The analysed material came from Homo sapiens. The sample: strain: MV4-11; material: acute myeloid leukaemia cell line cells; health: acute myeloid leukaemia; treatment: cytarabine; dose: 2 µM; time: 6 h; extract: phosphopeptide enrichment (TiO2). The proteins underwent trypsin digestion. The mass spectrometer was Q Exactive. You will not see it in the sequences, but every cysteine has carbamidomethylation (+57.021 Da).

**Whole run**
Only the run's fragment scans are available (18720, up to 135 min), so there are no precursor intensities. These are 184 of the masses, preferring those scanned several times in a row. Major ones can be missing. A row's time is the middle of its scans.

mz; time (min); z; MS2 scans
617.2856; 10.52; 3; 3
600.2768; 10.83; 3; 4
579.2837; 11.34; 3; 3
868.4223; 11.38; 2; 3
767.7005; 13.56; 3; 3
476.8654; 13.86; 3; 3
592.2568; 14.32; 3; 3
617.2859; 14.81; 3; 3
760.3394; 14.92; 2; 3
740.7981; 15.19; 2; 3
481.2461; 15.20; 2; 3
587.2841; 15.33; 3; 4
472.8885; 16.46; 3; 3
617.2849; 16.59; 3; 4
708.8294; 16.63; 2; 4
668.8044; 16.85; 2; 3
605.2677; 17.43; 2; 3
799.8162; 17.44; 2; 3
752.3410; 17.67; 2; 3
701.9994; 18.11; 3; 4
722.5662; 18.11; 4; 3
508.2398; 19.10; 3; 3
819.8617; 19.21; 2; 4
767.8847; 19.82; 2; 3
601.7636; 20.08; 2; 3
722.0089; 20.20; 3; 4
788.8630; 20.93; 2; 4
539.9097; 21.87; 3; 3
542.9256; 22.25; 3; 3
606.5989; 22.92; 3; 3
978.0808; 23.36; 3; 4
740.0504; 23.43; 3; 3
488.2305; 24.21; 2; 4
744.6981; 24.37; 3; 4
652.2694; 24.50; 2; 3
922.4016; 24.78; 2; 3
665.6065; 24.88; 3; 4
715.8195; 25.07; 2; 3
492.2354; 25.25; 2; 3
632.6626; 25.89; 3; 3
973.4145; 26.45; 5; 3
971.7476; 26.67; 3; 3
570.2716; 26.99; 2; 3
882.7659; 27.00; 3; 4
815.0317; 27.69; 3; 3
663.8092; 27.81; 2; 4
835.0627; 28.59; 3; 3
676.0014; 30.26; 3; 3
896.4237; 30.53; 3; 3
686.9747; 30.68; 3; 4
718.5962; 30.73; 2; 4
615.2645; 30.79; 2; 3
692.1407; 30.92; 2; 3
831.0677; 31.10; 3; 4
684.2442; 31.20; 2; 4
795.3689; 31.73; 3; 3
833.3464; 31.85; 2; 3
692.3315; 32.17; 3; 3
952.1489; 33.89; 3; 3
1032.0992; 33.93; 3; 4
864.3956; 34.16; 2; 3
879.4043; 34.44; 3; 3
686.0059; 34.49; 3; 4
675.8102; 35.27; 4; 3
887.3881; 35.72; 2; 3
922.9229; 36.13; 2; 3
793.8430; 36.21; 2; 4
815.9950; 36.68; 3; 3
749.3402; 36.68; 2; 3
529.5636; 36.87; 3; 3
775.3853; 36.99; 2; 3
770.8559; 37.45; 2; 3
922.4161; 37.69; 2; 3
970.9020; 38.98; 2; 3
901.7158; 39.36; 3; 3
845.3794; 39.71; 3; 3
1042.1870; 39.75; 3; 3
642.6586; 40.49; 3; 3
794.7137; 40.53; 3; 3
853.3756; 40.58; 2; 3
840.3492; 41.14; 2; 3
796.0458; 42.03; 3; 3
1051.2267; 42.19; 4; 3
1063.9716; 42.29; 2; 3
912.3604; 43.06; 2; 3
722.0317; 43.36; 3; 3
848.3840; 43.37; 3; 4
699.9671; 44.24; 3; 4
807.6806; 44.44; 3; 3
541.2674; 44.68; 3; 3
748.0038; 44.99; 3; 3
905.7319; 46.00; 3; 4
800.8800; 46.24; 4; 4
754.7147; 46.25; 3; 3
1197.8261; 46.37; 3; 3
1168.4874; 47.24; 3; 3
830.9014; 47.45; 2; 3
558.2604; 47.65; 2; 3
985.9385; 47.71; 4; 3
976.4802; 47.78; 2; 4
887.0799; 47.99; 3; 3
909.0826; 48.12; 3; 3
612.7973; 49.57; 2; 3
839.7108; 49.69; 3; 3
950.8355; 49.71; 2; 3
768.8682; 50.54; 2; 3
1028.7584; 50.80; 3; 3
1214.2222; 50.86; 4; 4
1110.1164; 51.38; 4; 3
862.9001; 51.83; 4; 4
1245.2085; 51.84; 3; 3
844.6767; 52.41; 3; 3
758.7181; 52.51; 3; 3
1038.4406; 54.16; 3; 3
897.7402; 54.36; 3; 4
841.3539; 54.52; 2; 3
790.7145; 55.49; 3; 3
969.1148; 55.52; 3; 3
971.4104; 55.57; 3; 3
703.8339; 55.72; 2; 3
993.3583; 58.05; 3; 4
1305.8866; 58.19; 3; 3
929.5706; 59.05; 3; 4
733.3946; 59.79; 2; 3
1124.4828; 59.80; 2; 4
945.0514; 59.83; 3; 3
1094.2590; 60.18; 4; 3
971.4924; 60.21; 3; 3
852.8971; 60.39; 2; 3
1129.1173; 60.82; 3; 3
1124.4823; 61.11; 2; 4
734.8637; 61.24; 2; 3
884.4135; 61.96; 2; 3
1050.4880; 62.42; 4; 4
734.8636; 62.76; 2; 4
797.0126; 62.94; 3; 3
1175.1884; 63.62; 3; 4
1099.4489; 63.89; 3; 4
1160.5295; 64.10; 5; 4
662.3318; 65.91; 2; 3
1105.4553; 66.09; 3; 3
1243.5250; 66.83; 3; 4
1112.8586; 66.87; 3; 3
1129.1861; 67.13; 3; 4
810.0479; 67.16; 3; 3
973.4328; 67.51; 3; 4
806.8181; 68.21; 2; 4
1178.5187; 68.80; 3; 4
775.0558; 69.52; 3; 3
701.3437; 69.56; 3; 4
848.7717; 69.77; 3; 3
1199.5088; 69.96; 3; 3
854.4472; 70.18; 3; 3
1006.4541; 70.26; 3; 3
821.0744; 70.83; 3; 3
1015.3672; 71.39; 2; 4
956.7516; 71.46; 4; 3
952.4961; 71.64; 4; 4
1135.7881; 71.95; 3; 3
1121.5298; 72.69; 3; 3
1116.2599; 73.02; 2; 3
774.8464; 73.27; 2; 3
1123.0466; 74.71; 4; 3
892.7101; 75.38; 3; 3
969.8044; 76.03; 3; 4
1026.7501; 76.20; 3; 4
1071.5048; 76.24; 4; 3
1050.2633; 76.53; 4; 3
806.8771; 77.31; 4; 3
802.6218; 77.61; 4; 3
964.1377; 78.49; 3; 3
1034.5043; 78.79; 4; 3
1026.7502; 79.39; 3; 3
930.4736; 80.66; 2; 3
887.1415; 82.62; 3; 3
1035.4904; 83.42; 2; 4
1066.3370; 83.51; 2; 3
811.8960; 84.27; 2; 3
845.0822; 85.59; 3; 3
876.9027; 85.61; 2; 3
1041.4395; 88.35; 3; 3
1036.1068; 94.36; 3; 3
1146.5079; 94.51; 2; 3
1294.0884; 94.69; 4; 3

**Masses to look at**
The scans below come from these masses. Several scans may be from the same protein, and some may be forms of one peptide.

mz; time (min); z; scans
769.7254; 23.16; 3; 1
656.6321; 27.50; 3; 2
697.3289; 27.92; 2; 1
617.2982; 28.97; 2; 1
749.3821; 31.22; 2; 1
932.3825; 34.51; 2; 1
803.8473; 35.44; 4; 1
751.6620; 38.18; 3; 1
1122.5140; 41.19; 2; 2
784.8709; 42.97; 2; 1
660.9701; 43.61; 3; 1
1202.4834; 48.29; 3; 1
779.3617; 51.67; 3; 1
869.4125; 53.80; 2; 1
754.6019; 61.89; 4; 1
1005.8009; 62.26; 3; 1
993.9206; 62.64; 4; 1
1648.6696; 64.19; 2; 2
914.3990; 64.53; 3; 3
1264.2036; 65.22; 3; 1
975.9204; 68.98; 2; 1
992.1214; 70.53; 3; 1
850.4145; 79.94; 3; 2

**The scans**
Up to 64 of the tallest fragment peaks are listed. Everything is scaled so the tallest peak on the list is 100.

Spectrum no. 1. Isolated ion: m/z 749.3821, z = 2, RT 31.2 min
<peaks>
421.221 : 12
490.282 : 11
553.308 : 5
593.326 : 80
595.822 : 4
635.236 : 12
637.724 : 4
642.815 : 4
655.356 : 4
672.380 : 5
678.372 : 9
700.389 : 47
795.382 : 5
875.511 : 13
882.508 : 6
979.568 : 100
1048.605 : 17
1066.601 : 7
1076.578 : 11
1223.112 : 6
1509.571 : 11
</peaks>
Proposed peptide: TLHS(ph)PPLQLQQR
Confidence in the match: 0.85
From: Inositol hexakisphosphate and diphosphoinositol-pentakisphosphate kinase 1 (PPIP5K1, Q6PFW1)
Peak labels:
<peaks>
421.221 : 12 <b4-H3PO4>
490.282 : 11 <y8(2+)>
553.308 : 5 <?>
593.326 : 80 <y10-H3PO4(2+)>
595.822 : 4 <?>
635.236 : 12 <?>
637.724 : 4 <?>
642.815 : 4 <?>
655.356 : 4 <y5-NH3>
672.380 : 5 <y5>
678.372 : 9 <?>
700.389 : 47 <p-H3PO4(2+)>
795.382 : 5 <?>
875.511 : 13 <?>
882.508 : 6 <y7>
979.568 : 100 <y8>
1048.605 : 17 <y9-H3PO4>
1066.601 : 7 <?>
1076.578 : 11 <?>
1223.112 : 6 <?>
1509.571 : 11 <?>
</peaks>

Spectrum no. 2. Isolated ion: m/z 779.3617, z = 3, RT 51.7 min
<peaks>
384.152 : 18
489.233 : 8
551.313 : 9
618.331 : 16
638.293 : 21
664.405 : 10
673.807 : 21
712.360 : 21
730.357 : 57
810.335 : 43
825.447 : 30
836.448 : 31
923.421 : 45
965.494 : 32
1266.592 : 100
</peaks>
Proposed peptide: KVQS(ph)TADIFGDEEGDLFKEK
Confidence in the match: 0.55
Lower-ranked matches: KVQST(ph)ADIFGDEEGDLFKEK [0.35]
From: WASH complex subunit 2A (WASHC2A, Q641Q2) (or a close relative)
Peak labels (best match):
<peaks>
384.152 : 18 <?>
489.233 : 8 <?>
551.313 : 9 <y4>
618.331 : 16 <?>
638.293 : 21 <?>
664.405 : 10 <y5>
673.807 : 21 <?>
712.360 : 21 <b7-H3PO4>
730.357 : 57 <?>
810.335 : 43 <b7>
825.447 : 30 <b8-H3PO4>
836.448 : 31 <y7>
923.421 : 45 <b8>
965.494 : 32 <y8>
1266.592 : 100 <y11>
</peaks>

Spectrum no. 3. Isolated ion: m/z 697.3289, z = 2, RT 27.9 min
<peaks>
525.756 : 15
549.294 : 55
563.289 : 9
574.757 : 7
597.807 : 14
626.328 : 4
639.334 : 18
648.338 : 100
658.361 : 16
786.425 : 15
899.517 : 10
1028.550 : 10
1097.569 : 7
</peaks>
Proposed peptide: TPS(ph)EIQFHQVK
Confidence in the match: 0.90
Lower-ranked matches: T(ph)PSEIQFHQVK [0.10]
From: Mitogen-activated protein kinase kinase kinase kinase 2 (MAP4K2, Q12851)
Peak labels (best match):
<peaks>
525.756 : 15 <b9-H3PO4(2+)>
549.294 : 55 <y9-H3PO4(2+)>
563.289 : 9 <?>
574.757 : 7 <?>
597.807 : 14 <y10-H3PO4(2+)>
626.328 : 4 <?>
639.334 : 18 <?>
648.338 : 100 <p-H3PO4(2+)>
658.361 : 16 <y5>
786.425 : 15 <y6>
899.517 : 10 <y7>
1028.550 : 10 <y8>
1097.569 : 7 <y9-H3PO4>
</peaks>

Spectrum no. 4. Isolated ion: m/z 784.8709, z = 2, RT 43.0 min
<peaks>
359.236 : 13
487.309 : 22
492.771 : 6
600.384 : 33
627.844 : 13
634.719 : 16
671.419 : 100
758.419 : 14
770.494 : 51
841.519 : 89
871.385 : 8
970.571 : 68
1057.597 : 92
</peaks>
Proposed peptide: TDS(ph)QSEAVAIQAIR
Confidence in the match: 0.75
Lower-ranked matches: T(ph)DSQSEAVAIQAIR [0.25]
From: Arf-GAP with GTPase, ANK repeat and PH domain-containing protein 2 (AGAP2, Q99490)
Peak labels (best match):
<peaks>
359.236 : 13 <y3>
487.309 : 22 <?>
492.771 : 6 <?>
600.384 : 33 <y5>
627.844 : 13 <y12-H3PO4(2+)>
634.719 : 16 <?>
671.419 : 100 <y6>
758.419 : 14 <?>
770.494 : 51 <y7>
841.519 : 89 <y8>
871.385 : 8 <b9-H3PO4>
970.571 : 68 <y9>
1057.597 : 92 <y10>
</peaks>

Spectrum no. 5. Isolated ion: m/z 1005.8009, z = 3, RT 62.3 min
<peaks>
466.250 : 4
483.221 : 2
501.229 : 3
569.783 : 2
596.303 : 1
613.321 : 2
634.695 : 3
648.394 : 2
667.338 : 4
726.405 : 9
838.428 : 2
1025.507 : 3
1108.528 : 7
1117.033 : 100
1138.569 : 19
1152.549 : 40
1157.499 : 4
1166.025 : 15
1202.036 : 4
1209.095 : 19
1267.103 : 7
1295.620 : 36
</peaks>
Proposed peptide: GSALGDLAPSRPPSFS(ph)PCPAEDLFPGHR
Confidence in the match: 0.55
Lower-ranked matches: GSALGDLAPSRPPS(ph)FSPCPAEDLFPGHR [0.15]; GSALGDLAPS(ph)RPPSFSPCPAEDLFPGHR [0.15]
From: Leucine-rich repeat and calponin homology domain-containing protein 4 (LRCH4, O75427)
Peak labels (best match):
<peaks>
466.250 : 4 <y4>
483.221 : 2 <b6-H2O>
501.229 : 3 <b6>
569.783 : 2 <y10(2+)>
596.303 : 1 <b7-H2O>
613.321 : 2 <y5>
634.695 : 3 <?>
648.394 : 2 <?>
667.338 : 4 <b8-H2O>
726.405 : 9 <y6>
838.428 : 2 <?>
1025.507 : 3 <?>
1108.528 : 7 <?>
1117.033 : 100 <y20-H3PO4(2+)>
1138.569 : 19 <y10>
1152.549 : 40 <y21-H3PO4(2+)>
1157.499 : 4 <y20-NH3(2+)>
1166.025 : 15 <y20(2+)>
1202.036 : 4 <b23(2+)>
1209.095 : 19 <y22-H3PO4(2+)>
1267.103 : 7 <?>
1295.620 : 36 <?>
</peaks>

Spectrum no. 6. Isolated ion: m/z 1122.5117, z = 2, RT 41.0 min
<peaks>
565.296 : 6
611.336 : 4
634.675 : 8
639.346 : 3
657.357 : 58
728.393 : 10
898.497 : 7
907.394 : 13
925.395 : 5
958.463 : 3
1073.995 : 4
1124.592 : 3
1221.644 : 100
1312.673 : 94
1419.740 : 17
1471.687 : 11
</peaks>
Proposed peptide: SQGGGDGVS(ph)PTPPEGLAPGVEAGK
Confidence in the match: 0.75
Lower-ranked matches: S(ph)QGGGDGVSPTPPEGLAPGVEAGK [0.15]
From: Active breakpoint cluster region-related protein (ABR, Q12979)
Peak labels (best match):
<peaks>
565.296 : 6 <internal PPEGLA>
611.336 : 4 <?>
634.675 : 8 <?>
639.346 : 3 <y7-H2O>
657.357 : 58 <y7>
728.393 : 10 <y8>
898.497 : 7 <y10>
907.394 : 13 <?>
925.395 : 5 <b11-H3PO4>
958.463 : 3 <?>
1073.995 : 4 <?>
1124.592 : 3 <y12>
1221.644 : 100 <y13>
1312.673 : 94 <?>
1419.740 : 17 <y15>
1471.687 : 11 <?>
</peaks>

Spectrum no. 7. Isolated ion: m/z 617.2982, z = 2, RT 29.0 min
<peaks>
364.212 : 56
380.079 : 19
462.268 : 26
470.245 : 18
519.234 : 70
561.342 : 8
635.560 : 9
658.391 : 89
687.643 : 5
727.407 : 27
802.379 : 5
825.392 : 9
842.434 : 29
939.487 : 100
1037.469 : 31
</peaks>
Proposed peptide: PVPDS(ph)PVSVTR
Confidence in the match: 0.99
From: Solute carrier family 26 member 6 (SLC26A6, Q9BXS9)
Peak labels:
<peaks>
364.212 : 56 <y7-H3PO4(2+)>
380.079 : 19 <?>
462.268 : 26 <y4>
470.245 : 18 <y9-H3PO4(2+)>
519.234 : 70 <y9(2+)>
561.342 : 8 <y5>
635.560 : 9 <?>
658.391 : 89 <y6>
687.643 : 5 <?>
727.407 : 27 <y7-H3PO4>
802.379 : 5 <?>
825.392 : 9 <y7>
842.434 : 29 <y8-H3PO4>
939.487 : 100 <y9-H3PO4>
1037.469 : 31 <y9>
</peaks>

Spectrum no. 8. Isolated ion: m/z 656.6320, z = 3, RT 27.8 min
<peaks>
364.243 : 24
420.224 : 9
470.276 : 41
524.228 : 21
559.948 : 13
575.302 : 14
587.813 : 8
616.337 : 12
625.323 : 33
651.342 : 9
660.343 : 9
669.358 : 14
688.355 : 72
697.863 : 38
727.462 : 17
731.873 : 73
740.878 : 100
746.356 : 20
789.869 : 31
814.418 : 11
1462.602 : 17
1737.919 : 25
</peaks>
Proposed peptide: SSSQSGSGPSS(ph)PDSVLRPR
Confidence in the match: 0.45
Lower-ranked matches: SSSQSGSGPS(ph)SPDSVLRPR [0.10]; SSSQSGS(ph)GPSSPDSVLRPR [0.05]
From: Leucine-rich repeat and calponin homology domain-containing protein 4 (LRCH4, O75427), if the peptide is right
Peak labels (best match):
<peaks>
364.243 : 24 <?>
420.224 : 9 <?>
470.276 : 41 <y8(2+)>
524.228 : 21 <?>
559.948 : 13 <?>
575.302 : 14 <?>
587.813 : 8 <?>
616.337 : 12 <?>
625.323 : 33 <?>
651.342 : 9 <?>
660.343 : 9 <?>
669.358 : 14 <?>
688.355 : 72 <?>
697.863 : 38 <?>
727.462 : 17 <y6>
731.873 : 73 <?>
740.878 : 100 <y15-H3PO4(2+)>
746.356 : 20 <y14(2+)>
789.869 : 31 <y15(2+)>
814.418 : 11 <?>
1462.602 : 17 <?>
1737.919 : 25 <?>
</peaks>

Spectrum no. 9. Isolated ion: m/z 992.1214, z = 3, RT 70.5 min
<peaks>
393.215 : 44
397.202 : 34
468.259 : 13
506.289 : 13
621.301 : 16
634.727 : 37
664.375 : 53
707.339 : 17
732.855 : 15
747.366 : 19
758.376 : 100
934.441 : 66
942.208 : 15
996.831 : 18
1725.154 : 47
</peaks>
Proposed peptide: (pyro)-QLPALDGSLMGPES(ph)PPAQEEEAPVSPHK
Confidence in the match: 0.60
From: Protein KRI1 homolog (KRI1, Q8N9T8), if the peptide is right
Peak labels:
<peaks>
393.215 : 44 <b4>
397.202 : 34 <?>
468.259 : 13 <y4>
506.289 : 13 <b5>
621.301 : 16 <?>
634.727 : 37 <?>
664.375 : 53 <y6>
707.339 : 17 <?>
732.855 : 15 <?>
747.366 : 19 <b8-H2O>
758.376 : 100 <y14(2+)>
934.441 : 66 <y18-H3PO4(2+)>
942.208 : 15 <?>
996.831 : 18 <?>
1725.154 : 47 <?>
</peaks>

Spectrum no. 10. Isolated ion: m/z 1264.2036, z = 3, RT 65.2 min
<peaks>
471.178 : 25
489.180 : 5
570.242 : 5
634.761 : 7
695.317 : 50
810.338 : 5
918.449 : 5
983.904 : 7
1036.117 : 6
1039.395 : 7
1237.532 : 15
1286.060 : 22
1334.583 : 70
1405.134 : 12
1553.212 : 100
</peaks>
Proposed peptide: (ac)-SEETVPEAAS(ph)PPPPQGQPYFDRFSEDDPEYMR
Confidence in the match: 0.80
From: Beta-adducin (ADD2, P35612), if the peptide is right
Peak labels:
<peaks>
471.178 : 25 <?>
489.180 : 5 <b4>
570.242 : 5 <b5-H2O>
634.761 : 7 <?>
695.317 : 50 <y5>
810.338 : 5 <y6>
918.449 : 5 <?>
983.904 : 7 <y15(2+)>
1036.117 : 6 <?>
1039.395 : 7 <?>
1237.532 : 15 <y20(2+)>
1286.060 : 22 <y21(2+)>
1334.583 : 70 <y22(2+)>
1405.134 : 12 <?>
1553.212 : 100 <?>
</peaks>

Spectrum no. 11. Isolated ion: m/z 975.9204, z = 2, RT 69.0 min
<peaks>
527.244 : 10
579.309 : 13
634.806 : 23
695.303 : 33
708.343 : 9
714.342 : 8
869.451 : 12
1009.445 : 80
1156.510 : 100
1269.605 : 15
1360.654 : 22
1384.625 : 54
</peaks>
Proposed peptide: VQS(ph)TADIFGDEEGDLFK
Confidence in the match: 0.80
Lower-ranked matches: VQST(ph)ADIFGDEEGDLFK [0.10]
From: WASH complex subunit 2A (WASHC2A, Q641Q2) (or a close relative)
Peak labels (best match):
<peaks>
527.244 : 10 <?>
579.309 : 13 <y5>
634.806 : 23 <?>
695.303 : 33 <?>
708.343 : 9 <y6>
714.342 : 8 <?>
869.451 : 12 <?>
1009.445 : 80 <y9>
1156.510 : 100 <y10>
1269.605 : 15 <y11>
1360.654 : 22 <?>
1384.625 : 54 <y12>
</peaks>

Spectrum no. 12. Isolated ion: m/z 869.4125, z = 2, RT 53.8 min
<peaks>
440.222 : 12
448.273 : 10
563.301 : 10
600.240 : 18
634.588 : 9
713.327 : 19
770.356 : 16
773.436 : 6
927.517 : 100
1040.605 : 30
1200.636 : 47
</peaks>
Proposed peptide: AVS(ph)AECLGPPLDISTK
Confidence in the match: 0.90
From: Kinesin-like protein KIF21B (KIF21B, O75037)
Peak labels:
<peaks>
440.222 : 12 <b5-H3PO4>
448.273 : 10 <y4>
563.301 : 10 <y5>
600.240 : 18 <b6-H3PO4>
634.588 : 9 <?>
713.327 : 19 <b7-H3PO4>
770.356 : 16 <b8-H3PO4>
773.436 : 6 <y7>
927.517 : 100 <y9>
1040.605 : 30 <y10>
1200.636 : 47 <y11>
</peaks>

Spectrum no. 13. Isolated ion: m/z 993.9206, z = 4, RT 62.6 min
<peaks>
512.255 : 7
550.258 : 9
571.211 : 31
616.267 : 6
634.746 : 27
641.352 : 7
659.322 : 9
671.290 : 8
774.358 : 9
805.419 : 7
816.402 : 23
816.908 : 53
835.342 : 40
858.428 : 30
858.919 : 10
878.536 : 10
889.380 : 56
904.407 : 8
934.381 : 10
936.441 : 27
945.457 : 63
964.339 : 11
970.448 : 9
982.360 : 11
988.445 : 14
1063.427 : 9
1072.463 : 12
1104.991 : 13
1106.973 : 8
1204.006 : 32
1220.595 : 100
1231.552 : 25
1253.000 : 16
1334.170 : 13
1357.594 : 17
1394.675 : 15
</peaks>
Proposed peptide: AGPTLTDENGDDLGLPPS(ph)PGDTSYYQDQVDDFHEAR
Confidence in the match: 0.25
Lower-ranked matches: AGPTLTDENGDDLGLPPSPGDTSY(ph)YQDQVDDFHEAR [0.15]; AGPTLTDENGDDLGLPPSPGDTS(ph)YYQDQVDDFHEAR [0.05]
From: Something about silencing protein 10 (UTP3, Q9NQZ2), if the peptide is right
Peak labels (best match):
<peaks>
512.255 : 7 <y4>
550.258 : 9 <?>
571.211 : 31 <?>
616.267 : 6 <y10(2+)>
634.746 : 27 <?>
641.352 : 7 <?>
659.322 : 9 <y5>
671.290 : 8 <y11-H2O(2+)>
774.358 : 9 <y6>
805.419 : 7 <?>
816.402 : 23 <?>
816.908 : 53 <?>
835.342 : 40 <y21(3+)>
858.428 : 30 <?>
858.919 : 10 <?>
878.536 : 10 <?>
889.380 : 56 <y7>
904.407 : 8 <?>
934.381 : 10 <?>
936.441 : 27 <?>
945.457 : 63 <?>
964.339 : 11 <?>
970.448 : 9 <y8-H2O>
982.360 : 11 <?>
988.445 : 14 <y8>
1063.427 : 9 <y28(3+)>
1072.463 : 12 <?>
1104.991 : 13 <?>
1106.973 : 8 <?>
1204.006 : 32 <?>
1220.595 : 100 <?>
1231.552 : 25 <y10>
1253.000 : 16 <?>
1334.170 : 13 <?>
1357.594 : 17 <?>
1394.675 : 15 <?>
</peaks>

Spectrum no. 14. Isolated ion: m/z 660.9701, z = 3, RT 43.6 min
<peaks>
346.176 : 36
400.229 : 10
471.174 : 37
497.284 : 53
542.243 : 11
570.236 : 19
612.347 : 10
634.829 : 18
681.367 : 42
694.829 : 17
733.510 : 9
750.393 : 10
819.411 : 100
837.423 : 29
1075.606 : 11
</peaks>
Proposed peptide: ISYIPDEEVSS(ph)PSPPQR
Confidence in the match: 0.80
Lower-ranked matches: ISYIPDEEVS(ph)SPSPPQR [0.10]
From: Insulin-like growth factor 2 mRNA-binding protein 2 (IGF2BP2, Q9Y6M1)
Peak labels (best match):
<peaks>
346.176 : 36 <b3-H2O>
400.229 : 10 <y3>
471.174 : 37 <internal PDEE>
497.284 : 53 <y4>
542.243 : 11 <?>
570.236 : 19 <?>
612.347 : 10 <?>
634.829 : 18 <?>
681.367 : 42 <y6>
694.829 : 17 <?>
733.510 : 9 <?>
750.393 : 10 <y7-H3PO4>
819.411 : 100 <?>
837.423 : 29 <y8-H3PO4>
1075.606 : 11 <?>
</peaks>

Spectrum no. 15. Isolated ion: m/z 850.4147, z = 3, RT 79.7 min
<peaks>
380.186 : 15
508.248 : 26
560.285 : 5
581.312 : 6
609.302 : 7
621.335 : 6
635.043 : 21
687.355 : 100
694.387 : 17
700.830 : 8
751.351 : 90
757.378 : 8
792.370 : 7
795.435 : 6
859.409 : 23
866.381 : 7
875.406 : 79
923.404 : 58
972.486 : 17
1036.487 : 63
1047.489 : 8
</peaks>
Proposed peptide: IPS(ph)PIGFTPGPQQLLGDPFQGM(ox)R
Confidence in the match: 0.85
From: Eukaryotic translation initiation factor 4E transporter (EIF4ENIF1, Q9NRA8)
Peak labels:
<peaks>
380.186 : 15 <?>
508.248 : 26 <internal PGPQQ>
560.285 : 5 <?>
581.312 : 6 <?>
609.302 : 7 <?>
621.335 : 6 <internal PGPQQL>
635.043 : 21 <?>
687.355 : 100 <y6-CH4SO>
694.387 : 17 <b7-H3PO4>
700.830 : 8 <?>
751.351 : 90 <y6>
757.378 : 8 <?>
792.370 : 7 <b7>
795.435 : 6 <b8-H3PO4>
859.409 : 23 <y8-CH4SO>
866.381 : 7 <y7>
875.406 : 79 <b8-H2O>
923.404 : 58 <y8>
972.486 : 17 <y9-CH4SO>
1036.487 : 63 <y9>
1047.489 : 8 <b10>
</peaks>

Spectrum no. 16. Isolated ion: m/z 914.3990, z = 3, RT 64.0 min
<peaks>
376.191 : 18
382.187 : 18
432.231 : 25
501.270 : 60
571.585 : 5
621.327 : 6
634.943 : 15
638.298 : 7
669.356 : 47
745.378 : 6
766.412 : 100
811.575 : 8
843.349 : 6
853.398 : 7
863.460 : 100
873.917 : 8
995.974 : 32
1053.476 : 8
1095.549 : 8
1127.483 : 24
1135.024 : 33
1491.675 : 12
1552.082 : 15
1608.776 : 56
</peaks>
Proposed peptide: FDIYDPFHPTDEAYS(ph)PPPAPEQK
Confidence in the match: 0.90
From: Splicing factor, arginine/serine-rich 19 (SCAF1, Q9H7N4)
Peak labels:
<peaks>
376.191 : 18 <b3>
382.187 : 18 <internal PFH>
432.231 : 25 <y8(2+)>
501.270 : 60 <y4>
571.585 : 5 <?>
621.327 : 6 <?>
634.943 : 15 <?>
638.298 : 7 <?>
669.356 : 47 <y6>
745.378 : 6 <?>
766.412 : 100 <y7>
811.575 : 8 <?>
843.349 : 6 <?>
853.398 : 7 <?>
863.460 : 100 <y8>
873.917 : 8 <?>
995.974 : 32 <?>
1053.476 : 8 <?>
1095.549 : 8 <y10-H3PO4>
1127.483 : 24 <?>
1135.024 : 33 <?>
1491.675 : 12 <?>
1552.082 : 15 <?>
1608.776 : 56 <y15-H3PO4>
</peaks>

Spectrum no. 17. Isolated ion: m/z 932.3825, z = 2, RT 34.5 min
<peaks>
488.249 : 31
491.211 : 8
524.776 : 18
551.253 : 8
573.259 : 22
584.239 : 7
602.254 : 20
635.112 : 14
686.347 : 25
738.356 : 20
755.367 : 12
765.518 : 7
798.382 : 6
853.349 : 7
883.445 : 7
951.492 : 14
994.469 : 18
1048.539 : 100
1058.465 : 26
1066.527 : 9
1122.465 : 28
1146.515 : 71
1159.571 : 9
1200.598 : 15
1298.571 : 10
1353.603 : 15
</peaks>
Proposed peptide: FGS(ph)TGSTPPVS(ph)PTPSER
Confidence in the match: 0.35
Lower-ranked matches: FGST(ph)GSTPPVS(ph)PTPSER [0.25]; FGSTGST(ph)PPVS(ph)PTPSER [0.20]; FGSTGS(ph)TPPVS(ph)PTPSER [0.10]
From: Myocardin-related transcription factor A (MRTFA, Q969V6)
Peak labels (best match):
<peaks>
488.249 : 31 <y4>
491.211 : 8 <?>
524.776 : 18 <y10-H3PO4(2+)>
551.253 : 8 <?>
573.259 : 22 <?>
584.239 : 7 <?>
602.254 : 20 <?>
635.112 : 14 <?>
686.347 : 25 <y6>
738.356 : 20 <?>
755.367 : 12 <y7-H3PO4>
765.518 : 7 <?>
798.382 : 6 <?>
853.349 : 7 <y7>
883.445 : 7 <?>
951.492 : 14 <y9-H3PO4>
994.469 : 18 <?>
1048.539 : 100 <y10-H3PO4>
1058.465 : 26 <?>
1066.527 : 9 <?>
1122.465 : 28 <?>
1146.515 : 71 <y10>
1159.571 : 9 <?>
1200.598 : 15 <?>
1298.571 : 10 <?>
1353.603 : 15 <?>
</peaks>

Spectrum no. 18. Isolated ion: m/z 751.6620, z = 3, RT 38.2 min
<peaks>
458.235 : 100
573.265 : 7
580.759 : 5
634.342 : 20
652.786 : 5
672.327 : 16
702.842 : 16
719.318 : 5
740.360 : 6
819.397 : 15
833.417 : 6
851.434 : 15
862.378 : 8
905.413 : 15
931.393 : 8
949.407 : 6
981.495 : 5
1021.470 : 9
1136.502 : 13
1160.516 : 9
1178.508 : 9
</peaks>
Proposed peptide: KPS(ph)VPDSASPADDSFVDPGER
Confidence in the match: 0.55
Lower-ranked matches: KPSVPDS(ph)ASPADDSFVDPGER [0.30]; KPSVPDSAS(ph)PADDSFVDPGER [0.10]
From: SH2/SH3 adapter protein NCK1 (NCK1, P16333)
Peak labels (best match):
<peaks>
458.235 : 100 <y4>
573.265 : 7 <y5>
580.759 : 5 <?>
634.342 : 20 <?>
652.786 : 5 <y12(2+)>
672.327 : 16 <y6>
702.842 : 16 <?>
719.318 : 5 <?>
740.360 : 6 <?>
819.397 : 15 <y7>
833.417 : 6 <?>
851.434 : 15 <b9-H3PO4>
862.378 : 8 <b8>
905.413 : 15 <?>
931.393 : 8 <b9-H2O>
949.407 : 6 <b9>
981.495 : 5 <?>
1021.470 : 9 <y9>
1136.502 : 13 <y10>
1160.516 : 9 <?>
1178.508 : 9 <?>
</peaks>

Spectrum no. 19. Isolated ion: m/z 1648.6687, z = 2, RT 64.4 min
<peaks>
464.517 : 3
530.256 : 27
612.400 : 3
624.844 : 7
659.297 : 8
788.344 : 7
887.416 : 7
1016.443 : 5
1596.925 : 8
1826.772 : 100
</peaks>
Proposed peptide: YQDEVFGGFVTEPQEES(ph)EEEVEEPEER
Confidence in the match: 0.60
From: Ras GTPase-activating protein-binding protein 1 (G3BP1, Q13283), if the peptide is right
Peak labels:
<peaks>
464.517 : 3 <?>
530.256 : 27 <y4>
612.400 : 3 <?>
624.844 : 7 <?>
659.297 : 8 <y5>
788.344 : 7 <y6>
887.416 : 7 <y7>
1016.443 : 5 <y8>
1596.925 : 8 <?>
1826.772 : 100 <y15-H3PO4>
</peaks>

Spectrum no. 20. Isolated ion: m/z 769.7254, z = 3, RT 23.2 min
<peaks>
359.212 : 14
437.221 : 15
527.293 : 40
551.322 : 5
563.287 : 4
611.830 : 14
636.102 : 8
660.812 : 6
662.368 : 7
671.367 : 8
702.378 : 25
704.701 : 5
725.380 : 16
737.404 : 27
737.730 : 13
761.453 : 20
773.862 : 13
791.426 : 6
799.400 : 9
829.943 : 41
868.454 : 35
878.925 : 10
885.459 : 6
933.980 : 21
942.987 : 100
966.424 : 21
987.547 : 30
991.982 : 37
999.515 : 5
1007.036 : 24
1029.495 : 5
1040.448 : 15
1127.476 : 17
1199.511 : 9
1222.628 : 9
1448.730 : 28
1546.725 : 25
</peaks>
Proposed peptide: VPKPEPIPEPKEPS(ph)PEKNSK
Confidence in the match: 0.85
From: Serine/arginine repetitive matrix protein 1 (SRRM1, Q8IYB3)
Peak labels:
<peaks>
359.212 : 14 <?>
437.221 : 15 <?>
527.293 : 40 <?>
551.322 : 5 <b5>
563.287 : 4 <?>
611.830 : 14 <y11-H3PO4(2+)>
636.102 : 8 <?>
660.812 : 6 <y11(2+)>
662.368 : 7 <b12-H2O(2+)>
671.367 : 8 <b12(2+)>
702.378 : 25 <y6>
704.701 : 5 <?>
725.380 : 16 <?>
737.404 : 27 <?>
737.730 : 13 <?>
761.453 : 20 <b7>
773.862 : 13 <y13(2+)>
791.426 : 6 <?>
799.400 : 9 <?>
829.943 : 41 <y15-H3PO4(2+)>
868.454 : 35 <y8-H3PO4>
878.925 : 10 <y15(2+)>
885.459 : 6 <?>
933.980 : 21 <?>
942.987 : 100 <y17-H3PO4(2+)>
966.424 : 21 <y8>
987.547 : 30 <b9>
991.982 : 37 <y17(2+)>
999.515 : 5 <?>
1007.036 : 24 <y18-H3PO4(2+)>
1029.495 : 5 <?>
1040.448 : 15 <?>
1127.476 : 17 <?>
1199.511 : 9 <?>
1222.628 : 9 <y11-H3PO4>
1448.730 : 28 <y13-H3PO4>
1546.725 : 25 <y13>
</peaks>

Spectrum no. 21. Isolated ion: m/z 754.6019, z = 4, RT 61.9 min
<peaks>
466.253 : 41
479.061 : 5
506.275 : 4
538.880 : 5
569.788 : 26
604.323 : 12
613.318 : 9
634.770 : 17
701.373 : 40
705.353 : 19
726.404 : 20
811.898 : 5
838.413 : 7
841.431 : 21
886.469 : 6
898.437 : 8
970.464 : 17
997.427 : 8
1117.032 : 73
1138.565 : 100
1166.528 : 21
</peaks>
Proposed peptide: GSALGDLAPSRPPSFS(ph)PCPAEDLFPGHR
Confidence in the match: 0.60
Lower-ranked matches: GSALGDLAPS(ph)RPPSFSPCPAEDLFPGHR [0.15]; GSALGDLAPSRPPS(ph)FSPCPAEDLFPGHR [0.15]
From: Leucine-rich repeat and calponin homology domain-containing protein 4 (LRCH4, O75427)
Peak labels (best match):
<peaks>
466.253 : 41 <y4>
479.061 : 5 <?>
506.275 : 4 <?>
538.880 : 5 <?>
569.788 : 26 <y10(2+)>
604.323 : 12 <?>
613.318 : 9 <y5>
634.770 : 17 <?>
701.373 : 40 <?>
705.353 : 19 <?>
726.404 : 20 <y6>
811.898 : 5 <?>
838.413 : 7 <?>
841.431 : 21 <y7>
886.469 : 6 <?>
898.437 : 8 <?>
970.464 : 17 <y8>
997.427 : 8 <?>
1117.032 : 73 <y20-H3PO4(2+)>
1138.565 : 100 <y10>
1166.528 : 21 <?>
</peaks>

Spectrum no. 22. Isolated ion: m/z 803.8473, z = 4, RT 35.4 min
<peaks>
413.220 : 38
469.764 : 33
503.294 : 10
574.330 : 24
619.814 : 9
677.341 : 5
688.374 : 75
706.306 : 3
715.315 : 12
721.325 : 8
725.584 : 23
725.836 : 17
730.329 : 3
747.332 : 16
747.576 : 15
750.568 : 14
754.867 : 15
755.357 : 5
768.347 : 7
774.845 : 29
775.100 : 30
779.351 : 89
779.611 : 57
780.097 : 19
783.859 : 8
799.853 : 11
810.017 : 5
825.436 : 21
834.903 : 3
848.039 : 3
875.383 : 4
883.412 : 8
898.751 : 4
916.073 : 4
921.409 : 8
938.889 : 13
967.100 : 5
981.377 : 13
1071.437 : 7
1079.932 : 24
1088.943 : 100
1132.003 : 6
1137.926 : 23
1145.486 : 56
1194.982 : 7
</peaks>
Proposed peptide: KS(ph)HSANDSEEFFREDDGGADLHNATNLR
Confidence in the match: 0.35
Lower-ranked matches: KSHS(ph)ANDSEEFFREDDGGADLHNATNLR [0.35]; KSHSANDS(ph)EEFFREDDGGADLHNATNLR [0.15]
From: Uncharacterized protein KIAA0930 (KIAA0930, Q6ICG6)
Peak labels (best match):
<peaks>
413.220 : 38 <y7(2+)>
469.764 : 33 <y8(2+)>
503.294 : 10 <y4>
574.330 : 24 <y5>
619.814 : 9 <y12(2+)>
677.341 : 5 <?>
688.374 : 75 <y6>
706.306 : 3 <?>
715.315 : 12 <?>
721.325 : 8 <?>
725.584 : 23 <?>
725.836 : 17 <y14-H2O(2+)>
730.329 : 3 <?>
747.332 : 16 <?>
747.576 : 15 <?>
750.568 : 14 <?>
754.867 : 15 <?>
755.357 : 5 <?>
768.347 : 7 <?>
774.845 : 29 <?>
775.100 : 30 <?>
779.351 : 89 <p-H3PO4(4+)>
779.611 : 57 <?>
780.097 : 19 <?>
783.859 : 8 <?>
799.853 : 11 <?>
810.017 : 5 <?>
825.436 : 21 <y7>
834.903 : 3 <?>
848.039 : 3 <?>
875.383 : 4 <?>
883.412 : 8 <?>
898.751 : 4 <?>
916.073 : 4 <?>
921.409 : 8 <?>
938.889 : 13 <b16-H3PO4(2+)>
967.100 : 5 <?>
981.377 : 13 <?>
1071.437 : 7 <?>
1079.932 : 24 <?>
1088.943 : 100 <b20-H3PO4(2+)>
1132.003 : 6 <?>
1137.926 : 23 <b20(2+)>
1145.486 : 56 <b21-H3PO4(2+)>
1194.982 : 7 <?>
</peaks>

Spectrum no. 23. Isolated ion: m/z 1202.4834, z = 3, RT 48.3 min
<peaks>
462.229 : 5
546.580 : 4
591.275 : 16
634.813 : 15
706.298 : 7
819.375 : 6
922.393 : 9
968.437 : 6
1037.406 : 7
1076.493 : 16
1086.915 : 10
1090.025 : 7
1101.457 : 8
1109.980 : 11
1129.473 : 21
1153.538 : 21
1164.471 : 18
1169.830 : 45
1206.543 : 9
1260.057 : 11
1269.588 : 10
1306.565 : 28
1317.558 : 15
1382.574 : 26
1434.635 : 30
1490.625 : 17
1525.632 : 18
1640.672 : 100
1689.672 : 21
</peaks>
Proposed peptide: NIDDAS(ph)Q(deam)MDLFHRDSDDDQTEEQLDESEAR
Confidence in the match: 0.50
Lower-ranked matches: NIDDAS(ph)QMDLFHRDSDDDQTEEQLDESEAR via the M+1 peak [0.15]; N(deam)IDDAS(ph)QMDLFHRDSDDDQTEEQLDESEAR [0.10]; NIDDASQMDLFHRDS(ph)DDDQTEEQLDESEAR via the M+1 peak [0.10]
From: Claspin (CLSPN, Q9HAW4)
Peak labels (best match):
<peaks>
462.229 : 5 <y4>
546.580 : 4 <?>
591.275 : 16 <y5>
634.813 : 15 <?>
706.298 : 7 <y6>
819.375 : 6 <y7>
922.393 : 9 <b16-H3PO4(2+)>
968.437 : 6 <?>
1037.406 : 7 <b18-H3PO4(2+)>
1076.493 : 16 <y9>
1086.915 : 10 <?>
1090.025 : 7 <?>
1101.457 : 8 <b19-H3PO4(2+)>
1109.980 : 11 <?>
1129.473 : 21 <y19-NH3(2+)>
1153.538 : 21 <?>
1164.471 : 18 <?>
1169.830 : 45 <p-H3PO4(3+)>
1206.543 : 9 <?>
1260.057 : 11 <?>
1269.588 : 10 <?>
1306.565 : 28 <y11>
1317.558 : 15 <?>
1382.574 : 26 <y23-NH3(2+)>
1434.635 : 30 <y12>
1490.625 : 17 <?>
1525.632 : 18 <y26-H3PO4(2+)>
1640.672 : 100 <y28-H3PO4(2+)>
1689.672 : 21 <y28(2+)>
</peaks>

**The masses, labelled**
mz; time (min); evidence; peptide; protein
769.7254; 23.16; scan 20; VPKPEPIPEPKEPS(ph)PEKNSK; SRRM1
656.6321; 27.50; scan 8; SSSQSGSGPSS(ph)PDSVLRPR (only a guess); LRCH4, if the peptide is right
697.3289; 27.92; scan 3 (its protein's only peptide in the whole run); TPS(ph)EIQFHQVK (site uncertain); MAP4K2 (rests on one peptide)
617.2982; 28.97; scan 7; PVPDS(ph)PVSVTR; SLC26A6
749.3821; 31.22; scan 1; TLHS(ph)PPLQLQQR; PPIP5K1
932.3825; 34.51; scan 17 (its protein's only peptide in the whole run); FGS(ph)TGSTPPVS(ph)PTPSER (site uncertain); MRTFA (rests on one peptide)
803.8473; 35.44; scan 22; KS(ph)HSANDSEEFFREDDGGADLHNATNLR (site uncertain); KIAA0930
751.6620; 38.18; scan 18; KPS(ph)VPDSASPADDSFVDPGER (site uncertain); NCK1
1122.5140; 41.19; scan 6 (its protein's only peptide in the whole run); SQGGGDGVS(ph)PTPPEGLAPGVEAGK (site uncertain); ABR (rests on one peptide)
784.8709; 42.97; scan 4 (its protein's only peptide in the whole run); TDS(ph)QSEAVAIQAIR (site uncertain); AGAP2 (rests on one peptide)
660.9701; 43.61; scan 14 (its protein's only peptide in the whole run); ISYIPDEEVSS(ph)PSPPQR (site uncertain); IGF2BP2 (rests on one peptide)
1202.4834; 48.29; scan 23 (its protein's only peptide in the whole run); NIDDAS(ph)Q(deam)MDLFHRDSDDDQTEEQLDESEAR (modification uncertain); CLSPN (rests on one peptide)
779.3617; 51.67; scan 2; KVQS(ph)TADIFGDEEGDLFKEK (site uncertain); WASHC2A (or a close relative)
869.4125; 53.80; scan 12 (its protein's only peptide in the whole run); AVS(ph)AECLGPPLDISTK; KIF21B (rests on one peptide)
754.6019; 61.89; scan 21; GSALGDLAPSRPPSFS(ph)PCPAEDLFPGHR (site uncertain); LRCH4
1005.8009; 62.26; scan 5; GSALGDLAPSRPPSFS(ph)PCPAEDLFPGHR (site uncertain); LRCH4
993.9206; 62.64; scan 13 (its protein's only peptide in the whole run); AGPTLTDENGDDLGLPPS(ph)PGDTSYYQDQVDDFHEAR (only a guess); UTP3, if the peptide is right (rests on one peptide)
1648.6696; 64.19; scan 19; YQDEVFGGFVTEPQEES(ph)EEEVEEPEER (uncertain); G3BP1, if the peptide is right
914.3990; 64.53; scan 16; FDIYDPFHPTDEAYS(ph)PPPAPEQK; SCAF1
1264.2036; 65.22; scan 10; (ac)-SEETVPEAAS(ph)PPPPQGQPYFDRFSEDDPEYMR (uncertain); ADD2, if the peptide is right
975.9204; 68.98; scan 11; VQS(ph)TADIFGDEEGDLFK (site uncertain); WASHC2A (or a close relative)
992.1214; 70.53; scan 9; (pyro)-QLPALDGSLMGPES(ph)PPAQEEEAPVSPHK (uncertain); KRI1, if the peptide is right
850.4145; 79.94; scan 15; IPS(ph)PIGFTPGPQQLLGDPFQGM(ox)R; EIF4ENIF1

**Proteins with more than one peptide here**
- Scans 2 and 11: 2 peptides of WASH complex subunit 2A (WASHC2A, Q641Q2). These scans cover residues 475-494 of its 1341 residues. Each could also come from a close relative.